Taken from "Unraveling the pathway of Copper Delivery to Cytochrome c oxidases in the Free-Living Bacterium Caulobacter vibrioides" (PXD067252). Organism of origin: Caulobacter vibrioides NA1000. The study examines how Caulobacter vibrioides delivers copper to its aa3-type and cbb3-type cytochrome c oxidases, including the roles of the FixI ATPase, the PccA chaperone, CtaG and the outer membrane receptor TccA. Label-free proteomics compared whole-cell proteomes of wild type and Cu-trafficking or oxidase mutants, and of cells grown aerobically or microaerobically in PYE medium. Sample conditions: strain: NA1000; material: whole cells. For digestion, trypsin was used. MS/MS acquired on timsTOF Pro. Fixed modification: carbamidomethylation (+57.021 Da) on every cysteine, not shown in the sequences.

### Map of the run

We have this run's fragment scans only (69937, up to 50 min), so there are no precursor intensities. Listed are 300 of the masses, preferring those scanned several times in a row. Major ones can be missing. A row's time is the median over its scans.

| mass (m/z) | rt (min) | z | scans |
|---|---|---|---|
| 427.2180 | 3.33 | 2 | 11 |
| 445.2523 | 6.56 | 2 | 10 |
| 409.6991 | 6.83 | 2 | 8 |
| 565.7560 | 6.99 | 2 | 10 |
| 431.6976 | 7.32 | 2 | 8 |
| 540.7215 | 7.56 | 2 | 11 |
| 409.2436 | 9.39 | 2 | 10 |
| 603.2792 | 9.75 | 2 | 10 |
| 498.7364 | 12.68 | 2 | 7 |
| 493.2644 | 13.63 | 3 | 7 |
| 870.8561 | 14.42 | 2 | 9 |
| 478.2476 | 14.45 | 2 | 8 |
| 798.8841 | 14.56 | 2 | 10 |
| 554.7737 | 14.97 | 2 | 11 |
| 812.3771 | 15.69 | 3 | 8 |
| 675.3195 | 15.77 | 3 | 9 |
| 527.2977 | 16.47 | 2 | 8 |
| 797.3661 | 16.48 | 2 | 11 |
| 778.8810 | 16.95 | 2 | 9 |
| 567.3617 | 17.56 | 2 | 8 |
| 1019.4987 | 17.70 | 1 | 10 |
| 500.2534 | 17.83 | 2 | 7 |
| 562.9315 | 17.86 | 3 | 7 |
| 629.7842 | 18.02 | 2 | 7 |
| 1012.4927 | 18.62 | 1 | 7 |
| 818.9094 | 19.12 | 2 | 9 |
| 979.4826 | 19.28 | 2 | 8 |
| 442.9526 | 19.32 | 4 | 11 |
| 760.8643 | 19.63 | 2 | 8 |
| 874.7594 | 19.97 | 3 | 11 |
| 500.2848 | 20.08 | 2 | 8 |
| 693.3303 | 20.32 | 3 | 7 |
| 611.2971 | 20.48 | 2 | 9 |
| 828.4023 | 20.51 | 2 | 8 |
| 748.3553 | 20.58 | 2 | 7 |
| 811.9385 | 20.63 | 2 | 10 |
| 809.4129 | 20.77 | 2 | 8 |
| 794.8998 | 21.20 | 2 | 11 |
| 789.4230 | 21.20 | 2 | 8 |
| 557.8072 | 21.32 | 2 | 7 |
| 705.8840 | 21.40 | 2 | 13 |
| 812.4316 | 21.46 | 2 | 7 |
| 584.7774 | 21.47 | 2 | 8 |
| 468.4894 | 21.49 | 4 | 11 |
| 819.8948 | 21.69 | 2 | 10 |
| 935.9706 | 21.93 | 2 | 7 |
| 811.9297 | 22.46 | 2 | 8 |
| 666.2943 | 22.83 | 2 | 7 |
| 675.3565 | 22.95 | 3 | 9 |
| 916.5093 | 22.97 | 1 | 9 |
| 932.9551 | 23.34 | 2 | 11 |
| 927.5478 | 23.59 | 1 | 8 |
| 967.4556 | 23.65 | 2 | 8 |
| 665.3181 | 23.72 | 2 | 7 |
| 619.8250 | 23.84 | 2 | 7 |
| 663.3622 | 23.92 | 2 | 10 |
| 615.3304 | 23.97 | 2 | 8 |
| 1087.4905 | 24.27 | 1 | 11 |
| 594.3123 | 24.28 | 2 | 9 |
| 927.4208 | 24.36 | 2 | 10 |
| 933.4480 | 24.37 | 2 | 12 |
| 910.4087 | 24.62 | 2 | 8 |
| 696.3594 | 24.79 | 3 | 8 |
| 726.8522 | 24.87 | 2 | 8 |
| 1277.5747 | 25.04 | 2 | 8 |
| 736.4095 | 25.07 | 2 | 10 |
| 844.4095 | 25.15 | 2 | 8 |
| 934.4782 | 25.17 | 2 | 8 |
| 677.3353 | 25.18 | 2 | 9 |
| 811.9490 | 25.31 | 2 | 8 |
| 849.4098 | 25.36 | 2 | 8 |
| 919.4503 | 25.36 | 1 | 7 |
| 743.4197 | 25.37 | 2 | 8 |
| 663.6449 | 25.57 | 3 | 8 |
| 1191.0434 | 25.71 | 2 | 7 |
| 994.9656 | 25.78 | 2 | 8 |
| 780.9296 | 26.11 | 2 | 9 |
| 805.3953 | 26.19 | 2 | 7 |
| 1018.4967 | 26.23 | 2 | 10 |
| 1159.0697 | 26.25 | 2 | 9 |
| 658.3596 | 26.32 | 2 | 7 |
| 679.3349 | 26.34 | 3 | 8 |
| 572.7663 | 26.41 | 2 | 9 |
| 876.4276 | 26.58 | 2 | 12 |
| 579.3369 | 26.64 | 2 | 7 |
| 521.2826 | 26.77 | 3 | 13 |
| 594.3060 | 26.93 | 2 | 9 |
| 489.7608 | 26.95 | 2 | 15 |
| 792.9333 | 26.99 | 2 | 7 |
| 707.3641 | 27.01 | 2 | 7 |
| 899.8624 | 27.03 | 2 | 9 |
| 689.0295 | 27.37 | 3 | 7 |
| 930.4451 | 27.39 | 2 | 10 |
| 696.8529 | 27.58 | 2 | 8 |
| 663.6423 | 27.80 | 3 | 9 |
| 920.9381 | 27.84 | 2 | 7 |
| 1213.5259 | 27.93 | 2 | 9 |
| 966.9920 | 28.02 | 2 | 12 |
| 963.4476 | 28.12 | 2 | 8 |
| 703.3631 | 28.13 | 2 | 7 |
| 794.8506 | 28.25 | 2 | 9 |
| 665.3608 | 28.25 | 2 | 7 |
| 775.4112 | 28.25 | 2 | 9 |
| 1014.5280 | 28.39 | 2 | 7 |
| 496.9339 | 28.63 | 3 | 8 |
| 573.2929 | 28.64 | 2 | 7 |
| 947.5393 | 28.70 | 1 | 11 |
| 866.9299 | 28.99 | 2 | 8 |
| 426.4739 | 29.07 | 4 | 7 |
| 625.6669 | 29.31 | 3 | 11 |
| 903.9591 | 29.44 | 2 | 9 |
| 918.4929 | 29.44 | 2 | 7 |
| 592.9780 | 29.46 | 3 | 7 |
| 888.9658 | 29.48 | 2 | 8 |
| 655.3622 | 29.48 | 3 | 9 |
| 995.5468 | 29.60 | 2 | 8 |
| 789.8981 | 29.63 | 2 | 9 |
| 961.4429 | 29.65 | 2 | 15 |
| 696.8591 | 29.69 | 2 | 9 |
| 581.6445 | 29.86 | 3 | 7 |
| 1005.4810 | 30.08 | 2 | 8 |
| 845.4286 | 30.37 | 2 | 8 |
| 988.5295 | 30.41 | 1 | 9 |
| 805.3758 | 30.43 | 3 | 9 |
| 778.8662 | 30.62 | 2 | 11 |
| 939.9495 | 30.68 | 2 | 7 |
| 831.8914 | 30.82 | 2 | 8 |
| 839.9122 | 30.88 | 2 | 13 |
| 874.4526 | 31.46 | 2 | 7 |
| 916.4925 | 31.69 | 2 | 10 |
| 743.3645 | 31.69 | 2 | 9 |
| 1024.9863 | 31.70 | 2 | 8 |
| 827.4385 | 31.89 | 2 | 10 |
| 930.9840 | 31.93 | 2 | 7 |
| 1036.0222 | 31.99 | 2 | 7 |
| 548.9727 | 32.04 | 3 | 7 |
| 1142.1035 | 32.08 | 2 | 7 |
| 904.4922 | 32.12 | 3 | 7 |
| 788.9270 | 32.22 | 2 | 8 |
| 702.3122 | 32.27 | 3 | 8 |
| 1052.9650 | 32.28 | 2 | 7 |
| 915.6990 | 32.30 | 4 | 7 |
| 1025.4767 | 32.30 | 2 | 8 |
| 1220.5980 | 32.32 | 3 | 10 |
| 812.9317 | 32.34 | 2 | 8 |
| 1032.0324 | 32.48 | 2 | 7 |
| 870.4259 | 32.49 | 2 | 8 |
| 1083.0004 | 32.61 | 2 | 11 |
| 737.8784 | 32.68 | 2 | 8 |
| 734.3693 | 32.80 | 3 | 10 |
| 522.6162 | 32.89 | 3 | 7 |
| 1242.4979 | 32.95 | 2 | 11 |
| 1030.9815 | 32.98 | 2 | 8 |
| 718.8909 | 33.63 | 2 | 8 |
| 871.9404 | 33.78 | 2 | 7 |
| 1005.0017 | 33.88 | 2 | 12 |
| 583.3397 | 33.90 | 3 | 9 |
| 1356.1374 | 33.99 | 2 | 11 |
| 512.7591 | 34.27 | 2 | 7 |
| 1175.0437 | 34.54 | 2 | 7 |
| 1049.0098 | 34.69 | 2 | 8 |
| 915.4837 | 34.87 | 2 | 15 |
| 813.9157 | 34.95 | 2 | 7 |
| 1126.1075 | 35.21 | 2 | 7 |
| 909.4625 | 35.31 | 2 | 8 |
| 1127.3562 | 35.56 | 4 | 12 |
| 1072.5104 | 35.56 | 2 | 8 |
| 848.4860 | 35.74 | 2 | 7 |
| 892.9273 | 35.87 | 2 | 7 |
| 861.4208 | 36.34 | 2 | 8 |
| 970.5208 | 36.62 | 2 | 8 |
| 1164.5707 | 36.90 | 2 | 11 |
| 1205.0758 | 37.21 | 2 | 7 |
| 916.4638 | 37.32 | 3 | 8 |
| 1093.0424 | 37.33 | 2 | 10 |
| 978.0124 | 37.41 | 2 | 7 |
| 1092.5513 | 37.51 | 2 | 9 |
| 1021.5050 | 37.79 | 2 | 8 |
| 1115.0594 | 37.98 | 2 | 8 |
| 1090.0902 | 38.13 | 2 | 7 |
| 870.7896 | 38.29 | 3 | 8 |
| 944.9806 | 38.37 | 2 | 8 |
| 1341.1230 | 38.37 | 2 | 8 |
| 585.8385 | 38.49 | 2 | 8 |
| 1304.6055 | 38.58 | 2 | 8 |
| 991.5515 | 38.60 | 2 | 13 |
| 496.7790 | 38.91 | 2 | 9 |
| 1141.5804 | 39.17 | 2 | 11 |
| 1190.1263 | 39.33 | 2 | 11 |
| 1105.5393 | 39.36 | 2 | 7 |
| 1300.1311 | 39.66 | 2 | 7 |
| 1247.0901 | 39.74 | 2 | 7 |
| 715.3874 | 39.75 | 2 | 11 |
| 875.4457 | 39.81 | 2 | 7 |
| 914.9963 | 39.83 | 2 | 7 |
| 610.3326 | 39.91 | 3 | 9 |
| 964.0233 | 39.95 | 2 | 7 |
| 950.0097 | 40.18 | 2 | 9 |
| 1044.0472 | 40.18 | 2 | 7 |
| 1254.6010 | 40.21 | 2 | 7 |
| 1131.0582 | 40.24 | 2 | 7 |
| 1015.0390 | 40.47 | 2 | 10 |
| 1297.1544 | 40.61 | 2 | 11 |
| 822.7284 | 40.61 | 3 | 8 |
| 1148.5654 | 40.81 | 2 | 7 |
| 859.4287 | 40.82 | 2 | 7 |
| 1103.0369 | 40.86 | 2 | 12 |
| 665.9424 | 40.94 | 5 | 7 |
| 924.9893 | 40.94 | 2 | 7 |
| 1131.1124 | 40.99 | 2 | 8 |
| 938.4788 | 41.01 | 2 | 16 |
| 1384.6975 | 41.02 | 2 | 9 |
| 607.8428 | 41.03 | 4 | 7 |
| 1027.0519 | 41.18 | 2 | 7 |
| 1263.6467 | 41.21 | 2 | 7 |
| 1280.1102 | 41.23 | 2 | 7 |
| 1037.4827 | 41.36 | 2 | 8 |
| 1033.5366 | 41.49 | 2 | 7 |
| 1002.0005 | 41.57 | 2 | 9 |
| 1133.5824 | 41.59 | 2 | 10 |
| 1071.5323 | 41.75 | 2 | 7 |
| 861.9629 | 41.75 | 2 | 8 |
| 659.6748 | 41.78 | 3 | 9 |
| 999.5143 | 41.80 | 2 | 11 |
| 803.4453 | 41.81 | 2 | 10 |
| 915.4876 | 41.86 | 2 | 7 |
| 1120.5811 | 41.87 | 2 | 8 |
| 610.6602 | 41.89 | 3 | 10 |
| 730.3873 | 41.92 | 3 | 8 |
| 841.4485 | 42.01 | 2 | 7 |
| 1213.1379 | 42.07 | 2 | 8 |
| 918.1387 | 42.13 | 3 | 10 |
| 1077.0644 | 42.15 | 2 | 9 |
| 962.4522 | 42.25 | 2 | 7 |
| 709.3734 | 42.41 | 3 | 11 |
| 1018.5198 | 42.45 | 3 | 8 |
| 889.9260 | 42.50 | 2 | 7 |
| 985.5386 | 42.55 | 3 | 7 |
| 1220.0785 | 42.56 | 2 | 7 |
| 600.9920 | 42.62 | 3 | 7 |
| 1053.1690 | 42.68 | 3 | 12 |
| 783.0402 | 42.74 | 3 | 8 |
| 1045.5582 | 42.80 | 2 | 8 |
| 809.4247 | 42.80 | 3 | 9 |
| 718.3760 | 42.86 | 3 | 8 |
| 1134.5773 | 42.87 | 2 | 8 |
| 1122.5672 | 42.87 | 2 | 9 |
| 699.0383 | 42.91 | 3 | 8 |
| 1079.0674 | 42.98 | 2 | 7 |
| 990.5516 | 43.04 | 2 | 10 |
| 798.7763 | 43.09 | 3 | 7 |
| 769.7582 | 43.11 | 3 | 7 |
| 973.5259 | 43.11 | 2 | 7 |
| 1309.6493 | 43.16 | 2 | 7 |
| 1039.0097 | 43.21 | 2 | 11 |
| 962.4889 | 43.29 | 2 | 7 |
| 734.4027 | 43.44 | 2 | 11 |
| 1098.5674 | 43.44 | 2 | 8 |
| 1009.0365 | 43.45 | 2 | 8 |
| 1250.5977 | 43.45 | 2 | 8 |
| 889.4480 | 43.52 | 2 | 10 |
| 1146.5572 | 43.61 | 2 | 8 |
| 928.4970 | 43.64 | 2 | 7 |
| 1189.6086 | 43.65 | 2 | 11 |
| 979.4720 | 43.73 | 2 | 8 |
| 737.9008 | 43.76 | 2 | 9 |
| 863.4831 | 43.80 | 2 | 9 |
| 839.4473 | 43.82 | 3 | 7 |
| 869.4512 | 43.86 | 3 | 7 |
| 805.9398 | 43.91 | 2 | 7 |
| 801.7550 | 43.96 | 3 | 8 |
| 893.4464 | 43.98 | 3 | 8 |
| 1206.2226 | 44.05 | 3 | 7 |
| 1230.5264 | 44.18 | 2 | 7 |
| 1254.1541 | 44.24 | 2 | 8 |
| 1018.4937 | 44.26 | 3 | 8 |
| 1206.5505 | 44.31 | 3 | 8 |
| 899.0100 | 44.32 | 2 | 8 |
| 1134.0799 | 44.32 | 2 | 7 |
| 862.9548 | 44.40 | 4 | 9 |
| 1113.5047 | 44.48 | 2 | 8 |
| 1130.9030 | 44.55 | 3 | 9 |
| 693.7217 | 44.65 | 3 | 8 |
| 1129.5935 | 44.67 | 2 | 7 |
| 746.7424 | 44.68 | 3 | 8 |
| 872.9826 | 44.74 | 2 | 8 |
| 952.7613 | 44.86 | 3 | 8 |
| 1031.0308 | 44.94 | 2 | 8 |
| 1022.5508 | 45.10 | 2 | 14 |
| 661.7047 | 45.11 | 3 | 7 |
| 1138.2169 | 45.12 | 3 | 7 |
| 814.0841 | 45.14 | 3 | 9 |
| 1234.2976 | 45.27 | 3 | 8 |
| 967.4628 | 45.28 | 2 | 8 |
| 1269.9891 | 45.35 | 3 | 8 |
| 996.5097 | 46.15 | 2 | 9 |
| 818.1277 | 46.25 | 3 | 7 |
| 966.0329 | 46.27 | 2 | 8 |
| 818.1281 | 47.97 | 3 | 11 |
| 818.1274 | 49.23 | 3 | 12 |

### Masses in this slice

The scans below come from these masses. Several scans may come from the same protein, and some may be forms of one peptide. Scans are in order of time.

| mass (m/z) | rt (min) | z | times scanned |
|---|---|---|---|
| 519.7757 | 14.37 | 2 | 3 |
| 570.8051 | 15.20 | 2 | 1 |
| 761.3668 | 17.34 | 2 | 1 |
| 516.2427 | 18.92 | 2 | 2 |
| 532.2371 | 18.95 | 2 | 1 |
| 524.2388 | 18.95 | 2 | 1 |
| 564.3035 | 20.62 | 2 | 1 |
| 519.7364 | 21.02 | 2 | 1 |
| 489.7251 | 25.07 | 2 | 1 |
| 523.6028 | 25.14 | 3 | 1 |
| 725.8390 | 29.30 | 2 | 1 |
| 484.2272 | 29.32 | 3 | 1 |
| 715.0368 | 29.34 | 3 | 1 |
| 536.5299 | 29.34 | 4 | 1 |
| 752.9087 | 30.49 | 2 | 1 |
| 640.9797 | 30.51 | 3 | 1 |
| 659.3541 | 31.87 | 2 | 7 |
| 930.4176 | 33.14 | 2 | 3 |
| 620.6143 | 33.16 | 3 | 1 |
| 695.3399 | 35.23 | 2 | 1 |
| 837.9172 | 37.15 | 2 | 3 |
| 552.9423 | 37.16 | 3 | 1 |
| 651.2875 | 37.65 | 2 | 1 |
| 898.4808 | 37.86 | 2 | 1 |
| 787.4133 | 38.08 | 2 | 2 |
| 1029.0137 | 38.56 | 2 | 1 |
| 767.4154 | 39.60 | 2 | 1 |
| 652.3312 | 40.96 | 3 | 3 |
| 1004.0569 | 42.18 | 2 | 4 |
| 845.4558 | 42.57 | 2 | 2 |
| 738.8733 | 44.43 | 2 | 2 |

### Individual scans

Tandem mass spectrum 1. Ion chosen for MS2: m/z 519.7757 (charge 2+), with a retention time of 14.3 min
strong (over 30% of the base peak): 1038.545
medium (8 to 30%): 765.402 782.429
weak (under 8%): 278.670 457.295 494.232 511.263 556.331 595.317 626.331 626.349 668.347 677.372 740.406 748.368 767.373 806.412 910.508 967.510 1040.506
Peptide: AGQPEQRPR
Estimated confidence: 0.99
From: Zinc metalloprotease (CCNA_03619, A0A0H3CCN8)
Ions assigned: y4 = 556.331, y4 2+ = 278.670, y6 = 782.429, y8 = 967.510, y5-NH3 = 668.347, y6-NH3 = 765.402, p-NH3 2+ = 511.263, p = 1038.545

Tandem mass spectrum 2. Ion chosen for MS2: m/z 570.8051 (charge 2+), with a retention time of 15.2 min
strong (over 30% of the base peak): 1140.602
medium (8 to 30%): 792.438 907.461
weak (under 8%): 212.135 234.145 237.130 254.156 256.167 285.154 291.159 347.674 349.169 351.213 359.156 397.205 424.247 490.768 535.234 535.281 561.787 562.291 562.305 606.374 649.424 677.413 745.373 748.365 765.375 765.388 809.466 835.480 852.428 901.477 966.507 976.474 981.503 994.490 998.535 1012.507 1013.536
Peptide: AAPRPLADDSK
Estimated confidence: 0.99
From: Type IV secretory pathway, VirB10 channel protein (CCNA_02504, A0A0H3C993)
Ions assigned: y2 = 234.145, y3 = 349.169, y5 = 535.234, y7 = 745.373, y8 = 901.477, y9 = 998.535, y10 2+ = 535.281, b6 = 606.374, b7 = 677.413, b8 = 792.438, b9 = 907.461, b10 = 994.490, y9-NH3 = 981.503, y9-H2O 2+ = 490.768, b10-H2O = 976.474, a3 = 212.135, a10 = 966.507, p-NH3 2+ = 562.291, p = 1140.602, internal PRP = 351.213

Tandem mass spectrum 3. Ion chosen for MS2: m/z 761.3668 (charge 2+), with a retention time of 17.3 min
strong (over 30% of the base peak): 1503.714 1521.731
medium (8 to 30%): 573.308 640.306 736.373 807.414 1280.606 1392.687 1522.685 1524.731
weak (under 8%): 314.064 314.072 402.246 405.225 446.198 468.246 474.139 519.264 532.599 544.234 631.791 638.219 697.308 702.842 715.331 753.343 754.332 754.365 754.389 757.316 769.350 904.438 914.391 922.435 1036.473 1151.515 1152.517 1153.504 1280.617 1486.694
Peptide: EIKDNDAYGNVQR
Estimated confidence: 0.99
From: Zinc metalloprotease (CCNA_03619, A0A0H3CCN8)
Ions assigned: y3 = 402.246, y5 = 573.308, y6 = 736.373, y7 = 807.414, y8 = 922.435, y9 = 1036.473, y10 = 1151.515, y11 2+ = 640.306, y12 = 1392.687, b6 = 715.331, y8-H2O = 904.438, y11-NH3 2+ = 631.791, b4-H2O = 468.246, b6-H2O = 697.308, b7-NH3 = 769.350, p = 1521.731, y10 M+1 = 1152.517

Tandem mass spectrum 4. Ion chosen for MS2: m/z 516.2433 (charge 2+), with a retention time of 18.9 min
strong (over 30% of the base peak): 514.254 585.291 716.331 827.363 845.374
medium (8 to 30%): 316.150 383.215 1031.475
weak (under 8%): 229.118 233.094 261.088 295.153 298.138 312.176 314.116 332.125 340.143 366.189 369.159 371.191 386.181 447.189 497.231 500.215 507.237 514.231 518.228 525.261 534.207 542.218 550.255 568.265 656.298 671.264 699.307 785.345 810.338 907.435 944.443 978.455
Peptide: SVEMAMAHR
Estimated confidence: 0.99
From: Aspartokinase (CCNA_00886, A0A0H3C6R1)
Ions assigned: y2 = 312.176, y3 = 383.215, y4 = 514.254, y5 = 585.291, y6 = 716.331, y7 = 845.374, y8 = 944.443, b3 = 316.150, b4 = 447.189, b5 = 518.228, y2-NH3 = 295.153, y3-NH3 = 366.189, y4-NH3 = 497.231, y5-NH3 = 568.265, y6-NH3 = 699.307, y7-H2O = 827.363, b3-H2O = 298.138, b5-H2O = 500.215, p-H2O 2+ = 507.237, p = 1031.475, internal VE = 229.118, internal EM-CO = 233.094, internal EM = 261.088, internal EMA-H2O = 314.116, internal EMA = 332.125, internal MAH = 340.143

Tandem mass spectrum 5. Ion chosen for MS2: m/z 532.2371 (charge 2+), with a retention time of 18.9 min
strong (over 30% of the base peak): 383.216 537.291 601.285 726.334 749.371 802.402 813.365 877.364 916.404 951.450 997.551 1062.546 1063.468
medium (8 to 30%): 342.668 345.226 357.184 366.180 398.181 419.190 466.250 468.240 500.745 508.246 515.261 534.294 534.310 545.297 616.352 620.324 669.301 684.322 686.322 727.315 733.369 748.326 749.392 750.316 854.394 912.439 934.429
Compared with scan 4, this peptide measures about 31.99 Da heavier. The peaks in common include scan 4's y3. Shifted by that mass: scan 4's y6 to 748.326, y7 to 877.364.
Peptide: SVEM[Oxidation]AM[Oxidation]AHR
Estimated confidence: 0.90
From: Aspartokinase (CCNA_00886, A0A0H3C6R1)
Ions assigned: y3 = 383.216, y5 = 601.285, y6 = 748.326, y7 = 877.364, y4-CH4SO = 466.250, y5-CH4SO = 537.291, y6-CH4SO = 684.322, y7-CH4SO = 813.365, y8-CH4SO = 912.439, p = 1063.468

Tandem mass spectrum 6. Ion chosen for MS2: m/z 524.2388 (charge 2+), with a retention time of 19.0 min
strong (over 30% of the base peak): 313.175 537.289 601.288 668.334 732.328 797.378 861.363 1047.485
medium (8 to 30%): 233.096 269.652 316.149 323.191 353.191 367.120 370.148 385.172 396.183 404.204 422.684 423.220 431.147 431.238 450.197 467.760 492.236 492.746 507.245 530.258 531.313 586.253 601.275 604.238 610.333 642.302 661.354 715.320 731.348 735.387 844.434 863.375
Compared with scan 5, the neutral mass is about 16.00 Da lighter. Recurring here: that scan's y5. Shifted by that mass: scan 5's y6 to 732.328, y7 to 861.363.
Peptide: SVEMAM[Oxidation]AHR
Estimated confidence: 0.99
From: Aspartokinase (CCNA_00886, A0A0H3C6R1)
Ions assigned: y4 = 530.258, y5 = 601.288, y6 = 732.328, y7 = 861.363, b3 = 316.149, y5-CH4SO = 537.289, y6-CH4SO = 668.334, y7-CH4SO = 797.378

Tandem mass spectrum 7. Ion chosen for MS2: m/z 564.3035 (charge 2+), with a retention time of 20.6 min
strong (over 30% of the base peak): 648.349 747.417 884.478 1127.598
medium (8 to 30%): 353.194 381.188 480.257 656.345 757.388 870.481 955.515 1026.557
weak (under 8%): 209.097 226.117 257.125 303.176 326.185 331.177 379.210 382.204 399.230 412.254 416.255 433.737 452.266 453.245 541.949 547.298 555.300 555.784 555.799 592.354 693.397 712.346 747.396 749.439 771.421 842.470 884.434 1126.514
Peptide: TAAHVTMLQR
Estimated confidence: 0.99
From: Cyclohexanone monooxygenase (CCNA_02652, A0A0H3CB53)
Ions assigned: y2 = 303.176, y4 = 547.298, y5 = 648.349, y6 = 747.417, y7 = 884.478, y8 = 955.515, y9 = 1026.557, b4 = 381.188, b5 = 480.257, b7 = 712.346, y3-NH3 = 399.230, y7-H2O 2+ = 433.737, b3-H2O = 226.117, a4 = 353.194, p-H2O 2+ = 555.300, p-NH3 2+ = 555.784, p = 1127.598, internal AAHV = 379.210
Likely interfering peptide: ANALTPM[Oxidation]PAPK, 2+, precursor 563.80. Ions: b3 = 257.125, y4 = 412.254, y6 = 656.345, y7 = 757.388, y8 = 870.481

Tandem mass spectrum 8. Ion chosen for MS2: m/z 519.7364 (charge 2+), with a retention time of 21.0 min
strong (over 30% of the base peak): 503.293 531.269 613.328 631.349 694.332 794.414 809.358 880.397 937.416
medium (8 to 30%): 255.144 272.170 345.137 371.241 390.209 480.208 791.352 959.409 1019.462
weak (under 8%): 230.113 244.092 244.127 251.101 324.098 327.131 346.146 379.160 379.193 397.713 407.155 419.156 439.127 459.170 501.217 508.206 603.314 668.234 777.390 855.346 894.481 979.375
Peptide: TGADYCVPR
Estimated confidence: 0.99
From: Cyclohexanone monooxygenase (CCNA_02652, A0A0H3CB53)
Ions assigned: y2 = 272.170, y3 = 371.241, y4 = 531.269, y5 = 694.332, y6 = 809.358, y7 = 880.397, y8 = 937.416, b3 = 230.113, b4 = 345.137, b5 = 508.206, b6 = 668.234, y2-NH3 = 255.144, y6-H2O = 791.352, b4-H2O = 327.131, a5 = 480.208, internal GAD = 244.092, internal YC = 324.098, internal GADY = 407.155, internal DYC = 439.127
Likely interfering peptide: SGVYQIQSR, 2+, precursor 519.27. Ions: b3 = 244.127, y3 = 390.209, y4 = 503.293, y5 = 631.349, y6 = 794.414

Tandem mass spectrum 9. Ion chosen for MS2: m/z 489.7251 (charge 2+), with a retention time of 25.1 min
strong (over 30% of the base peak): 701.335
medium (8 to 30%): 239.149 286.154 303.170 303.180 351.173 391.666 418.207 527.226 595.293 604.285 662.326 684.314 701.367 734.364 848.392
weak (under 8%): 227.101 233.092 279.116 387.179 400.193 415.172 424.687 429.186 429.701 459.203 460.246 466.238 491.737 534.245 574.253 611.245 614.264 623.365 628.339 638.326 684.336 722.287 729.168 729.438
Peptide: YNPWDQR
Estimated confidence: 0.98
From: Cyclohexanone monooxygenase (CCNA_02652, A0A0H3CB53)
Ions assigned: y2 = 303.180, y3 = 418.207, y4 = 604.285, y5 = 701.335, y5 2+ = 351.173, y2-NH3 = 286.154, y3-H2O = 400.193, y5-NH3 = 684.314, internal PWDQ = 527.226

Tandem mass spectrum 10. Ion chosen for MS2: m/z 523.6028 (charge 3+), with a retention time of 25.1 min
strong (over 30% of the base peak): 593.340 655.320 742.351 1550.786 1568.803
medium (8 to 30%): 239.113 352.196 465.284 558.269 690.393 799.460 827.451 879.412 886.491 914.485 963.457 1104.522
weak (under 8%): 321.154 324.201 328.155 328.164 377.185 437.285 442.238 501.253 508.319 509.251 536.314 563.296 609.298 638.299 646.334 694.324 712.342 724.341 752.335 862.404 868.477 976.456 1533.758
Peptide: no confident match

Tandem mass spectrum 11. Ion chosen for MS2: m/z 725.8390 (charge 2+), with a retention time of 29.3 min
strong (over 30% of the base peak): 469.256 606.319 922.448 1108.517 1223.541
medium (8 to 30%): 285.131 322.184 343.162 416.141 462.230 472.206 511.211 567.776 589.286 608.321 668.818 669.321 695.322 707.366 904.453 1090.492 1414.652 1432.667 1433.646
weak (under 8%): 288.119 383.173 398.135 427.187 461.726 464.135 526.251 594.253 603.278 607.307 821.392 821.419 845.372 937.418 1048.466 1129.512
Peptide: GGLDGETNTHFFR
Estimated confidence: 0.99
From: Type IV secretory pathway, VirB10 channel protein (CCNA_02504, A0A0H3C993)
Ions assigned: y2 = 322.184, y3 = 469.256, y4 = 606.319, y5 = 707.366, y6 = 821.392, y7 = 922.448, y7 2+ = 461.726, y8 2+ = 526.251, y9 = 1108.517, y10 = 1223.541, y11 2+ = 668.818, b4 = 343.162, b9 = 845.372, b11 = 1129.512, y4-NH3 = 589.286, y7-H2O = 904.453, y9-H2O = 1090.492, y10-H2O 2+ = 603.278, b6-H2O = 511.211, internal GET = 288.119, y7 2+ M+1 = 462.230, y11 2+ M+1 = 669.321

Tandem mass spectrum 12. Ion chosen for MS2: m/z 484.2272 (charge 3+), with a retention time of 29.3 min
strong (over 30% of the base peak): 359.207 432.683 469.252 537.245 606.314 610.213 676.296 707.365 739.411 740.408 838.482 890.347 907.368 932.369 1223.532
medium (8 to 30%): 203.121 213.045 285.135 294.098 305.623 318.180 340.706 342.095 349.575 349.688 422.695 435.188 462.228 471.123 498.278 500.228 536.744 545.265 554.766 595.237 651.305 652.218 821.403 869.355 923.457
The same neutral mass as scan 11, at another charge and at about the same time. Recurring here: scan 11's y3, y4, y5, y6 and y10.
Peptide: GGLDGETNTHFFR
Estimated confidence: 0.99
From: Type IV secretory pathway, VirB10 channel protein (CCNA_02504, A0A0H3C993)
Ions assigned: y3 = 469.252, y4 = 606.314, y5 = 707.365, y6 = 821.403, y9 2+ = 554.766, y10 = 1223.532, internal NTHF = 500.228

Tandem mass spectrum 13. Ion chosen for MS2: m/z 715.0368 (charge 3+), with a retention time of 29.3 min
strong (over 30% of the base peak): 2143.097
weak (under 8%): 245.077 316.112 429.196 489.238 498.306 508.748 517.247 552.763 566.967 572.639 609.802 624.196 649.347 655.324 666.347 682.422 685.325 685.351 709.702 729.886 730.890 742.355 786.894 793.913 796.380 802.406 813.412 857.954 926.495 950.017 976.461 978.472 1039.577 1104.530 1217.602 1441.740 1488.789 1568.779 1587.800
Peptide: DEALKQQIIAGPHSPGYYR
Estimated confidence: 0.99
From: Zinc metalloprotease (CCNA_03619, A0A0H3CCN8)
Ions assigned: y5 = 655.324, y6 = 742.355, y8 = 976.461, y9 2+ = 517.247, y10 = 1104.530, y10 2+ = 552.763, y11 = 1217.602, y13 2+ = 729.886, y14 2+ = 793.913, y15 2+ = 857.954, y17 2+ = 950.017, b2 = 245.077, b3 = 316.112, b4 = 429.196, b6 = 685.351, b7 = 813.412, b8 = 926.495, b9 = 1039.577, b14 = 1488.789, y13-NH3 = 1441.740, b7-NH3 = 796.380, b15-NH3 = 1568.779, p = 2143.097, internal LKQQ = 498.306

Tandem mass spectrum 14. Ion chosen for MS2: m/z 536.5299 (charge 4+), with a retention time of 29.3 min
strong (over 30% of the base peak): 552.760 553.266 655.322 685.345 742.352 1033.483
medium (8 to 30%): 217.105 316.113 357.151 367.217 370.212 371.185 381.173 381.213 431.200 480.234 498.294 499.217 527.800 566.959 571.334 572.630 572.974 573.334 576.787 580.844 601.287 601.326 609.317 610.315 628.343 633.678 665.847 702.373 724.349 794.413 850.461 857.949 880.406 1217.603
The same neutral mass as scan 13, in a different charge state and at about the same time. The peaks in common include that scan's b3, b6, y5, y6, y10 2+, y11 and y15 2+.
Peptide: DEALKQQIIAGPHSPGYYR
Estimated confidence: 0.99
From: Zinc metalloprotease (CCNA_03619, A0A0H3CCN8)
Ions assigned: y5 = 655.322, y6 = 742.352, y9 = 1033.483, y10 2+ = 552.760, y11 = 1217.603, y12 2+ = 665.847, y15 2+ = 857.949, y17 3+ = 633.678, b3 = 316.113, b6 = 685.345, y6-H2O = 724.349, y7-H2O 2+ = 431.200, y10 2+ M+1 = 553.266

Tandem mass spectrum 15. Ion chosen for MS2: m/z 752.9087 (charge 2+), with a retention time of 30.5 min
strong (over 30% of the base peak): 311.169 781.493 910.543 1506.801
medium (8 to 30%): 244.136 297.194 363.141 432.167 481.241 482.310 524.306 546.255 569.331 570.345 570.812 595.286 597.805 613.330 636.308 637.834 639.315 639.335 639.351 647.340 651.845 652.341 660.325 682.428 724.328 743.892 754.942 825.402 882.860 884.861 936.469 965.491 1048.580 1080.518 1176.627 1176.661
Peptide: NITEHEVISPPLR
Estimated confidence: 0.99
From: Zinc-finger pilus regulatory protein ZitP (zitP, A0A0H3CAB7)
Ions assigned: y4 = 482.310, y5 = 569.331, y6 = 682.428, y7 = 781.493, y8 = 910.543, y9 2+ = 524.306, y10 = 1176.627, y11 2+ = 639.351, b5 = 595.286, b6 = 724.328, b8 = 936.469, b3-H2O = 311.169, p-H2O 2+ = 743.892, internal ITEH = 481.241

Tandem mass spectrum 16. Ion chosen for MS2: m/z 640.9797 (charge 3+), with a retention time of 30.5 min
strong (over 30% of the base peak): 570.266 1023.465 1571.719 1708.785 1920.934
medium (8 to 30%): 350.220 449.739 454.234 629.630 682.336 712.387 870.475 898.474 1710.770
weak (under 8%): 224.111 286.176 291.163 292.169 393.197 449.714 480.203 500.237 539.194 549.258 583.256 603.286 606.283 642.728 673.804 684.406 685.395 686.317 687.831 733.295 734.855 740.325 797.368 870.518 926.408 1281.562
Peptide: IVHPQHWPEDLDYSGK
Estimated confidence: 0.99
From: Cyclohexanone monooxygenase (CCNA_02652, A0A0H3CB53)
Ions assigned: y3 = 291.163, y4 = 454.234, y6 = 682.336, y7 = 797.368, y8 = 926.408, y9 = 1023.465, y11 2+ = 673.804, y13 = 1571.719, y14 = 1708.785, y14 3+ = 570.266, y15 3+ = 603.286, b3 = 350.220, b6 = 712.387, b7 = 898.474, b7 2+ = 449.739, a7 = 870.475, p = 1920.934, internal HPQH = 500.237, internal PQHW = 549.258

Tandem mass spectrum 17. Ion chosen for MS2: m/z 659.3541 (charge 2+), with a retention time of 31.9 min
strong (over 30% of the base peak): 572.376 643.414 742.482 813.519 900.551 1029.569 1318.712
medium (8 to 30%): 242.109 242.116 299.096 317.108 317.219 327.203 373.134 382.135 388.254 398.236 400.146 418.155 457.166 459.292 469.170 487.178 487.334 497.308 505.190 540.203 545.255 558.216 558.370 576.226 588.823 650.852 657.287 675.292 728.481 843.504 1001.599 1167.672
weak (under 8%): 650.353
Peptide: GGSDTSAVAIAAAVK
Estimated confidence: 0.99
From: Aspartokinase (CCNA_00886, A0A0H3C6R1)
Ions assigned: y3 = 317.219, y4 = 388.254, y5 = 459.292, y6 = 572.376, y7 = 643.414, y8 = 742.482, y9 = 813.519, y10 = 900.551, y11 = 1001.599, b4 = 317.108, b5 = 418.155, b6 = 505.190, b7 = 576.226, b8 = 675.292, b4-H2O = 299.096, b5-H2O = 400.146, b6-H2O = 487.178, b7-H2O = 558.216, b8-H2O = 657.287, p-H2O 2+ = 650.353, internal AIAA = 327.203, p-H2O 2+ M+1 = 650.852

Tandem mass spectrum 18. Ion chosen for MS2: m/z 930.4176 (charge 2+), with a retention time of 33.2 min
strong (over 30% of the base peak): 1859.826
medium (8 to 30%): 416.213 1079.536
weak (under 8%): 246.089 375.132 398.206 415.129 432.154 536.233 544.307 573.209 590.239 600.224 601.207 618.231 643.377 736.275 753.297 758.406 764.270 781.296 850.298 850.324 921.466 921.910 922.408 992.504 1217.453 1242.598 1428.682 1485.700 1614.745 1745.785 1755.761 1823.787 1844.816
Peptide: NMEGWYSAYDVKPGDK
Estimated confidence: 0.99
From: Zinc metalloprotease (CCNA_03619, A0A0H3CCN8)
Ions assigned: y4 = 416.213, y5 = 544.307, y6 = 643.377, y7 = 758.406, y8 = 921.466, y9 = 992.504, y10 = 1079.536, y11 = 1242.598, y12 = 1428.682, y13 = 1485.700, y14 = 1614.745, y15 = 1745.785, b2 = 246.089, b3 = 375.132, b4 = 432.154, b5 = 618.231, b6 = 781.296, b10 = 1217.453, y4-H2O = 398.206, b4-NH3 = 415.129, b5-H2O = 600.224, b5-NH3 = 601.207, b6-NH3 = 764.270, b7-H2O = 850.324, a5 = 590.239, a6 = 753.297, p-NH3 2+ = 921.910, p = 1859.826, p-NH3 2+ M+1 = 922.408

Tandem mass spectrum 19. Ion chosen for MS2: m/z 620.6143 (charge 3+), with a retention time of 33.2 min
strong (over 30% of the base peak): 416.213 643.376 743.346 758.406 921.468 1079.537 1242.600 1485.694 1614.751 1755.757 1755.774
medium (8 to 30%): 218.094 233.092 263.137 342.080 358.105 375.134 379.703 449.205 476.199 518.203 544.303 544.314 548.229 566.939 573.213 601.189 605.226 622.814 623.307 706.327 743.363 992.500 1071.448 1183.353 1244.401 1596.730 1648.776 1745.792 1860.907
Same neutral mass as scan 18, at another charge and at about the same time. Recurring here: scan 18's y7, y8, y9, y10, y11, y13, y14 and y15.
Peptide: NMEGWYSAYDVKPGDK
Estimated confidence: 0.99
From: Zinc metalloprotease (CCNA_03619, A0A0H3CCN8)
Ions assigned: y4 = 416.213, y5 = 544.314, y6 = 643.376, y7 = 758.406, y7 2+ = 379.703, y8 = 921.468, y9 = 992.500, y10 = 1079.537, y11 = 1242.600, y13 = 1485.694, y13 2+ = 743.346, y14 = 1614.751, y15 = 1745.792, b3 = 375.134, y12-NH3 2+ = 706.327, y14-H2O = 1596.730, b3-NH3 = 358.105, a2 = 218.094, internal AYDV = 449.205

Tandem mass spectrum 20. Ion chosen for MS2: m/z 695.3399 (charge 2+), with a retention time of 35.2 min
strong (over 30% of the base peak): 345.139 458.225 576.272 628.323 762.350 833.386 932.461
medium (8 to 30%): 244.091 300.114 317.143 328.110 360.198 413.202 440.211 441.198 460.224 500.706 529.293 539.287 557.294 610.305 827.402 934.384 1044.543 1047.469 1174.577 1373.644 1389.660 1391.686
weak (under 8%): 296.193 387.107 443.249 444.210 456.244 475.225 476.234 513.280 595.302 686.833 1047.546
Peptide: TNELVAWTDGAGR
Estimated confidence: 0.99
From: Aspartokinase (CCNA_00886, A0A0H3C6R1)
Ions assigned: y4 = 360.198, y5 = 475.225, y6 = 576.272, y7 = 762.350, y8 = 833.386, y9 = 932.461, y11 = 1174.577, b3 = 345.139, b4 = 458.225, b5 = 557.294, b6 = 628.323, b3-NH3 = 328.110, b4-H2O = 440.211, b4-NH3 = 441.198, a3 = 317.143, a5 = 529.293, internal NE = 244.091, internal NELV = 456.244

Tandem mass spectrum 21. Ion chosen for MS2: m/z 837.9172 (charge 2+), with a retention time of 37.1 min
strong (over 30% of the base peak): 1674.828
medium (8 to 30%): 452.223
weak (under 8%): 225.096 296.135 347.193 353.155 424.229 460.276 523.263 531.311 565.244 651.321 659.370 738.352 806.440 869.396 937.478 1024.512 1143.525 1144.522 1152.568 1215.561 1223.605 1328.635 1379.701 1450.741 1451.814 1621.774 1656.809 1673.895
Peptide: SHAGVAQSMFQALAEK
Estimated confidence: 0.99
From: Aspartokinase (CCNA_00886, A0A0H3C6R1)
Ions assigned: y3 = 347.193, y4 = 460.276, y5 = 531.311, y6 = 659.370, y7 = 806.440, y8 = 937.478, y9 = 1024.512, y10 = 1152.568, y11 = 1223.605, y13 = 1379.701, y14 = 1450.741, b2 = 225.096, b3 = 296.135, b4 = 353.155, b5 = 452.223, b6 = 523.263, b7 = 651.321, b8 = 738.352, b9 = 869.396, b11 = 1144.522, b12 = 1215.561, b13 = 1328.635, a5 = 424.229, p = 1674.828

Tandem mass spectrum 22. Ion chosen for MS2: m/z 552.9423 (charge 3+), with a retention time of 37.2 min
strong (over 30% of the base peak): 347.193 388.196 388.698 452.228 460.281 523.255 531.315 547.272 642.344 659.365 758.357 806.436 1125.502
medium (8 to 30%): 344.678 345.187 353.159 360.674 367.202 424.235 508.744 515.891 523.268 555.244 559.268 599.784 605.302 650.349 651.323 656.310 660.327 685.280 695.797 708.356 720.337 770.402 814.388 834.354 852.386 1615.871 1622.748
Compared with scan 21, this peptide measures about 18.01 Da lighter. Shared peaks include that scan's b5, b6, b7, y3, y4, y5, y6 and y7. Moved by the same mass: that scan's b8 to 720.337.
Peptide: SHAGVAQS[Dehydrated]MFQALAEK
Estimated confidence: 0.90
From: Aspartokinase (CCNA_00886, A0A0H3C6R1)
Ions assigned: y3 = 347.193, y4 = 460.281, y5 = 531.315, y6 = 659.365, y7 = 806.436, b4 = 353.159, b5 = 452.228, b6 = 523.268, b7 = 651.323, b8 = 720.337, b8 2+ = 360.674, y6-NH3 = 642.344, y10-NH3 2+ = 559.268, y14-NH3 2+ = 708.356, b9-NH3 = 834.354, b11-NH3 2+ = 555.244, a5 = 424.235, p-NH3 3+ = 547.272

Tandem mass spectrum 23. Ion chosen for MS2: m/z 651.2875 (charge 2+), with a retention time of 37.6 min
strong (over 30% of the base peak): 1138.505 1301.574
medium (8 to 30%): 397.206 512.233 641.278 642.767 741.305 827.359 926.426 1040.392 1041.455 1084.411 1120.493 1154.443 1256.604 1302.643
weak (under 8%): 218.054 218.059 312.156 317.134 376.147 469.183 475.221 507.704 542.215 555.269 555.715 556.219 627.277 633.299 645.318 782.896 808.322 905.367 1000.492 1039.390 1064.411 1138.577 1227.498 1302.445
Peptide: YPDVWEDYSK
Estimated confidence: 0.99
From: Zinc metalloprotease (CCNA_03619, A0A0H3CCN8)
Ions assigned: y3 = 397.206, y4 = 512.233, y5 = 641.278, y6 = 827.359, y7 = 926.426, y8 = 1041.455, y9 = 1138.505, b3 = 376.147, b4 = 475.221, b7 = 905.367, y9-H2O = 1120.493, p-NH3 2+ = 642.767, p = 1301.574, internal PDV = 312.156, internal PDVWE = 627.277

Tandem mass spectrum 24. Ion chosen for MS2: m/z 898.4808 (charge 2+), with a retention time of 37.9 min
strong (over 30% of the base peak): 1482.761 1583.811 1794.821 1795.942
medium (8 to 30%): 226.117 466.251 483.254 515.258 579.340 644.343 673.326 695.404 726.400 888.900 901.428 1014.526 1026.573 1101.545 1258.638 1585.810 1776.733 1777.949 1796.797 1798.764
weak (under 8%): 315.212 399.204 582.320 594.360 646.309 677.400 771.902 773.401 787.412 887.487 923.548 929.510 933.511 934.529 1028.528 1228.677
Peptide: VLTPQGVSIDIASPGADR
Estimated confidence: 0.90
From: Type IV secretory pathway, VirB10 channel protein (CCNA_02504, A0A0H3C993)
Ions assigned: y5 = 515.258, y7 = 673.326, y9 = 901.428, y10 = 1014.526, y11 = 1101.545, y15 = 1482.761, y16 = 1583.811, b7 = 695.404, b7-H2O = 677.400, internal PGA = 226.117
Likely interfering peptide: MLTAGAVSVVKPTPITTSNTFLPGHR, 3+, precursor 899.16. Ions: y4 = 466.251, y5 = 579.340, b7 = 644.343, y6 = 726.400, b10 = 929.510, y9 = 1028.528

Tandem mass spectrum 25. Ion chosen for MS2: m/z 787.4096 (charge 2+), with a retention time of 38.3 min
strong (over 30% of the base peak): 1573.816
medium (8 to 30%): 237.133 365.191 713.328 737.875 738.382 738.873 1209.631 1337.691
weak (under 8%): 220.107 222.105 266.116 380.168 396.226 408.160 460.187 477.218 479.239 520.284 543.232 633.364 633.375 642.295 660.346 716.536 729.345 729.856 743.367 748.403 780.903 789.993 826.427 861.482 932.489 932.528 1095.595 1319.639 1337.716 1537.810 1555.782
Peptide: VHQNYALDLMTLR
Estimated confidence: 0.99
From: Cyclohexanone monooxygenase (CCNA_02652, A0A0H3CB53)
Ions assigned: y4 = 520.284, y5 = 633.375, y6 = 748.403, y7 = 861.482, y8 = 932.528, y9 = 1095.595, y10 = 1209.631, y11 = 1337.691, y12 2+ = 737.875, b2 = 237.133, b3 = 365.191, b4 = 479.239, b5 = 642.295, b6 = 713.328, b7 = 826.427, y11-H2O 2+ = 660.346, p = 1573.816, internal HQN = 380.168, internal HQNY = 543.232, y12 2+ M+1 = 738.382

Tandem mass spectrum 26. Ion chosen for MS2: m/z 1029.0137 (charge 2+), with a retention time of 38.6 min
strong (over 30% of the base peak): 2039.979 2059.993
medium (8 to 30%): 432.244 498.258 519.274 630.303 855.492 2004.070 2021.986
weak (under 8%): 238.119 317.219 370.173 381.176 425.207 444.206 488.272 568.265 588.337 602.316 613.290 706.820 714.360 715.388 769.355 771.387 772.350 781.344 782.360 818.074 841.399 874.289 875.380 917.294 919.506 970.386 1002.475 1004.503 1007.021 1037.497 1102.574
Peptide: LESSVNPNNVAWNISGDIK
Estimated confidence: 0.90
From: Carboxypeptidase Q (CCNA_02627, A0A0H3CB13)
Ions assigned: y4 = 432.244, y5 = 519.274, y10 = 1102.574, y13 2+ = 714.360, y14 2+ = 771.387, b6 = 630.303, b8 = 841.399, b5-H2O = 498.258, b6-NH3 = 613.290, b10-NH3 = 1037.497

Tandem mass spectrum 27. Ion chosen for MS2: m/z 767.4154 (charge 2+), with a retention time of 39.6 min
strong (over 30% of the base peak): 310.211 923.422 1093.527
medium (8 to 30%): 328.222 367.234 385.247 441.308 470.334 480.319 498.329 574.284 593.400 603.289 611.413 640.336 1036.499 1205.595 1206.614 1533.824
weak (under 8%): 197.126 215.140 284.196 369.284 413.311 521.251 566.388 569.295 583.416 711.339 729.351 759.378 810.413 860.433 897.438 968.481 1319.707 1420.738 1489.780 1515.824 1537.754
Peptide: ITLLGLPDHPGVSSQ
Estimated confidence: 0.99
From: Aspartokinase (CCNA_00886, A0A0H3C6R1)
Ions assigned: y6 = 574.284, y7 = 711.339, y9 = 923.422, y10 = 1036.499, y11 = 1093.527, y12 = 1206.614, y13 = 1319.707, y14 = 1420.738, b2 = 215.140, b3 = 328.222, b4 = 441.308, b5 = 498.329, b6 = 611.413, b2-H2O = 197.126, b3-H2O = 310.211, b5-H2O = 480.319, b6-H2O = 593.400, a4 = 413.311, a5 = 470.334, a6 = 583.416, p = 1533.824, internal LLG = 284.196, internal TLLG = 385.247, internal PDHPGV = 603.289

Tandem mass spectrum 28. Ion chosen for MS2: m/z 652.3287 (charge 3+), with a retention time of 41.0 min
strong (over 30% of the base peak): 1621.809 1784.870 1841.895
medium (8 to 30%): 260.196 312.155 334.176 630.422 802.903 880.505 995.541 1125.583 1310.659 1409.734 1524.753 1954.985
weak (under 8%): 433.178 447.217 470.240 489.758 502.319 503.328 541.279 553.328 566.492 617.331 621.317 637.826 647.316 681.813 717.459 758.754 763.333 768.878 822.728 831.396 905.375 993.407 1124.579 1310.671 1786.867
Peptide: IGYPDVWEDYSKLEIK
Estimated confidence: 0.99
From: Zinc metalloprotease (CCNA_03619, A0A0H3CCN8)
Ions assigned: y2 = 260.196, y4 = 502.319, y5 = 630.422, y6 = 717.459, y7 = 880.505, y8 = 995.541, y9 = 1124.579, y10 = 1310.659, y11 = 1409.734, y12 = 1524.753, y13 = 1621.809, y14 = 1784.870, y15 = 1841.895, b3 = 334.176, b7 = 831.396, y8-NH3 2+ = 489.758, y10-NH3 2+ = 647.316, y13-NH3 2+ = 802.903, p = 1954.985, internal PDV = 312.155

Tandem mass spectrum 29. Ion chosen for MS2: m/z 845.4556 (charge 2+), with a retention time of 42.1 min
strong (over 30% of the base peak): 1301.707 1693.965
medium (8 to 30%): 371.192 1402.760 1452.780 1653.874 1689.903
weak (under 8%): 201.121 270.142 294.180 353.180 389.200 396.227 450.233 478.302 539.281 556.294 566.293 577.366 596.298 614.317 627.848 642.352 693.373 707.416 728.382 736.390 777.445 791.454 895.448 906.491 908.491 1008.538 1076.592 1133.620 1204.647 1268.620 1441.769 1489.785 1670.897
Peptide: TVSTPAGGIEAEVALFK
Estimated confidence: 0.99
From: Carboxypeptidase Q (CCNA_02627, A0A0H3CB13)
Ions assigned: y2 = 294.180, y4 = 478.302, y5 = 577.366, y7 = 777.445, y8 = 906.491, y10 = 1076.592, y11 = 1133.620, y12 = 1204.647, y13 = 1301.707, y14 = 1402.760, y15 = 1489.785, b2 = 201.121, b4 = 389.200, b7 = 614.317, y13-H2O 2+ = 642.352, y14-NH3 2+ = 693.373, y15-H2O 2+ = 736.390, b3-H2O = 270.142, b4-H2O = 371.192, b6-H2O = 539.281, b7-H2O = 596.298, b10-H2O = 895.448, p = 1689.903

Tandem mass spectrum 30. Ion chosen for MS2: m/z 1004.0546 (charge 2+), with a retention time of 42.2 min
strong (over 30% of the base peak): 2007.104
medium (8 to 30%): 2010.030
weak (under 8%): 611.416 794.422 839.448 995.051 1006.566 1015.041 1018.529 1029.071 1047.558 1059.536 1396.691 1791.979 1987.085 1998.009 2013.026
Compared with scan 27, the neutral mass is about 473.28 Da heavier. Shared peaks include that scan's b6. Moved by the same mass: that scan's y6 to 1047.558 (y10 here), y9 to 1396.691 (y13 here).
Peptide: ITLLGLPDHPGVSSQIFGR
Estimated confidence: 0.60
From: Aspartokinase (CCNA_00886, A0A0H3C6R1), if the peptide is right
Ions assigned: y7 = 794.422, y10 = 1047.558, y13 = 1396.691, b6 = 611.416, p-H2O 2+ = 995.051, p = 2007.104

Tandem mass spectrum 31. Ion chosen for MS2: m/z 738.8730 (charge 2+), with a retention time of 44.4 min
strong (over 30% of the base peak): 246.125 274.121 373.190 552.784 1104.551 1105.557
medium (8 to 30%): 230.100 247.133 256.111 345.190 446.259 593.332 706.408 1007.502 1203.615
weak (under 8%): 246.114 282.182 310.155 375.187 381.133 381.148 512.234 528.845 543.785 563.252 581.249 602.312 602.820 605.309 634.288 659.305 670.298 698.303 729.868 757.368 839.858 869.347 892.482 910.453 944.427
Peptide: CLVPDADLFDAIK
Estimated confidence: 0.99
From: Cyclohexanone monooxygenase (CCNA_02652, A0A0H3CB53)
Ions assigned: y4 = 446.259, y5 = 593.332, y6 = 706.408, y8 = 892.482, y9 = 1007.502, y10 = 1104.551, y10 2+ = 552.784, y11 = 1203.615, y11 2+ = 602.312, b2 = 274.121, b3 = 373.190, y10-H2O 2+ = 543.785, b2-H2O = 256.111, a2 = 246.125, a3 = 345.190, p-H2O 2+ = 729.868, internal PDADL = 512.234, internal PDADLF = 659.305, y11 2+ M+1 = 602.820

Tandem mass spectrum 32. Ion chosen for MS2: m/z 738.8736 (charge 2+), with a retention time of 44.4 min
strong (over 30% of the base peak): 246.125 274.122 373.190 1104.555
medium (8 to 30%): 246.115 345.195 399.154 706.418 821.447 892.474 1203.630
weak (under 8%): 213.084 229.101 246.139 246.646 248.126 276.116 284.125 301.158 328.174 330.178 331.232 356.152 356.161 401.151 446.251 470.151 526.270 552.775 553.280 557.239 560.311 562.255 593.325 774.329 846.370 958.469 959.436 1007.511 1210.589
The same precursor as scan 31 and at about the same time. Recurring here: scan 31's b3, y5, y6, y8, y9, y10, y10 2+ and y11.
Peptide: CLVPDADLFDAIK
Estimated confidence: 0.99
From: Cyclohexanone monooxygenase (CCNA_02652, A0A0H3CB53)
Ions assigned: y3 = 331.232, y5 = 593.325, y6 = 706.418, y7 = 821.447, y8 = 892.474, y9 = 1007.511, y10 = 1104.555, y10 2+ = 552.775, y11 = 1203.630, b2 = 274.122, b3 = 373.190, a2 = 246.125, a3 = 345.195, internal PD = 213.084, internal PDA = 284.125, internal PDAD = 399.154, y10 2+ M+1 = 553.280

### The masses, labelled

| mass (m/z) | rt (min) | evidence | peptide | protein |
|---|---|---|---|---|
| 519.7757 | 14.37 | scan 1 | AGQPEQRPR | Zinc metalloprotease (A0A0H3CCN8) |
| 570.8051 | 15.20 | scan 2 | AAPRPLADDSK | Type IV secretory pathway, VirB10 channel protein (A0A0H3C993) |
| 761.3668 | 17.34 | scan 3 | EIKDNDAYGNVQR | Zinc metalloprotease (A0A0H3CCN8) |
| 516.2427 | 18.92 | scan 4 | SVEMAMAHR | Aspartokinase (A0A0H3C6R1) |
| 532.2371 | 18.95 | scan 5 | SVEM[Oxidation]AM[Oxidation]AHR | Aspartokinase (A0A0H3C6R1) |
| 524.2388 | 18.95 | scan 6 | SVEMAM[Oxidation]AHR | Aspartokinase (A0A0H3C6R1) |
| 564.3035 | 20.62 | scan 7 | TAAHVTMLQR | Cyclohexanone monooxygenase (A0A0H3CB53) |
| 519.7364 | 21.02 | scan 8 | TGADYCVPR | Cyclohexanone monooxygenase (A0A0H3CB53) |
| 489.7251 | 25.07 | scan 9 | YNPWDQR | Cyclohexanone monooxygenase (A0A0H3CB53) |
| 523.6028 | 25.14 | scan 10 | not assigned | - |
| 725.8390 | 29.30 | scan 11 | GGLDGETNTHFFR | Type IV secretory pathway, VirB10 channel protein (A0A0H3C993) |
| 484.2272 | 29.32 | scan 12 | GGLDGETNTHFFR | Type IV secretory pathway, VirB10 channel protein (A0A0H3C993) |
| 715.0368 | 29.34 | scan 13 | DEALKQQIIAGPHSPGYYR | Zinc metalloprotease (A0A0H3CCN8) |
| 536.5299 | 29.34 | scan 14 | DEALKQQIIAGPHSPGYYR | Zinc metalloprotease (A0A0H3CCN8) |
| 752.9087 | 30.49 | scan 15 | NITEHEVISPPLR | zitP |
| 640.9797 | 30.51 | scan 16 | IVHPQHWPEDLDYSGK | Cyclohexanone monooxygenase (A0A0H3CB53) |
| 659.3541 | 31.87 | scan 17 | GGSDTSAVAIAAAVK | Aspartokinase (A0A0H3C6R1) |
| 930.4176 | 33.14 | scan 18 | NMEGWYSAYDVKPGDK | Zinc metalloprotease (A0A0H3CCN8) |
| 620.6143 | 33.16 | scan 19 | NMEGWYSAYDVKPGDK | Zinc metalloprotease (A0A0H3CCN8) |
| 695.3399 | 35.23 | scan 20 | TNELVAWTDGAGR | Aspartokinase (A0A0H3C6R1) |
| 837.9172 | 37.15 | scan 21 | SHAGVAQSMFQALAEK | Aspartokinase (A0A0H3C6R1) |
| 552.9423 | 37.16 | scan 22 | SHAGVAQS[Dehydrated]MFQALAEK | Aspartokinase (A0A0H3C6R1) |
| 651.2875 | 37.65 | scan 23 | YPDVWEDYSK | Zinc metalloprotease (A0A0H3CCN8) |
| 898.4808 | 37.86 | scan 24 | VLTPQGVSIDIASPGADR | Type IV secretory pathway, VirB10 channel protein (A0A0H3C993) |
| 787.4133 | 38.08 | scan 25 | VHQNYALDLMTLR | Cyclohexanone monooxygenase (A0A0H3CB53) |
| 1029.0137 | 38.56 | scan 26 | LESSVNPNNVAWNISGDIK | Carboxypeptidase Q (A0A0H3CB13) |
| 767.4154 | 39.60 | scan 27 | ITLLGLPDHPGVSSQ | Aspartokinase (A0A0H3C6R1) |
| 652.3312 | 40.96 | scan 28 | IGYPDVWEDYSKLEIK | Zinc metalloprotease (A0A0H3CCN8) |
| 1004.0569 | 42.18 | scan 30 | ITLLGLPDHPGVSSQIFGR (uncertain) | Aspartokinase (A0A0H3C6R1), if the peptide is right |
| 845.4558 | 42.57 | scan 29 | TVSTPAGGIEAEVALFK | Carboxypeptidase Q (A0A0H3CB13) |
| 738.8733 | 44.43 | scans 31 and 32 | CLVPDADLFDAIK | Cyclohexanone monooxygenase (A0A0H3CB53) |

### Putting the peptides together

- Scans 1, 3, 13, 14, 18, 19, 23 and 28: 6 peptides of Zinc metalloprotease (CCNA_03619, A0A0H3CCN8). These scans cover residues 366-374, 447-472, 654-672 and 679-694 of its 706 residues.
- Scans 2, 11, 12 and 24: 3 peptides of Type IV secretory pathway, VirB10 channel protein (CCNA_02504, A0A0H3C993). These scans cover residues 159-169, 268-285 and 289-301 of its 383 residues.
- Scans 4, 5, 6, 17, 20, 21, 22 and 27: 5 peptides of Aspartokinase (CCNA_00886, A0A0H3C6R1). These scans cover residues 47-59, 156-170, 219-227, 273-287 and 361-376 of its 415 residues. Scan 30 may belong here too.
- Scans 7, 8, 9, 16, 25, 31 and 32: 6 peptides of Cyclohexanone monooxygenase (CCNA_02652, A0A0H3CB53). These scans cover residues 162-177, 198-207, 286-292, 294-306, 412-420 and 456-468 of its 498 residues.
- Scans 26 and 29: 2 peptides of Carboxypeptidase Q (CCNA_02627, A0A0H3CB13). These scans cover residues 117-133 and 244-262 of its 467 residues.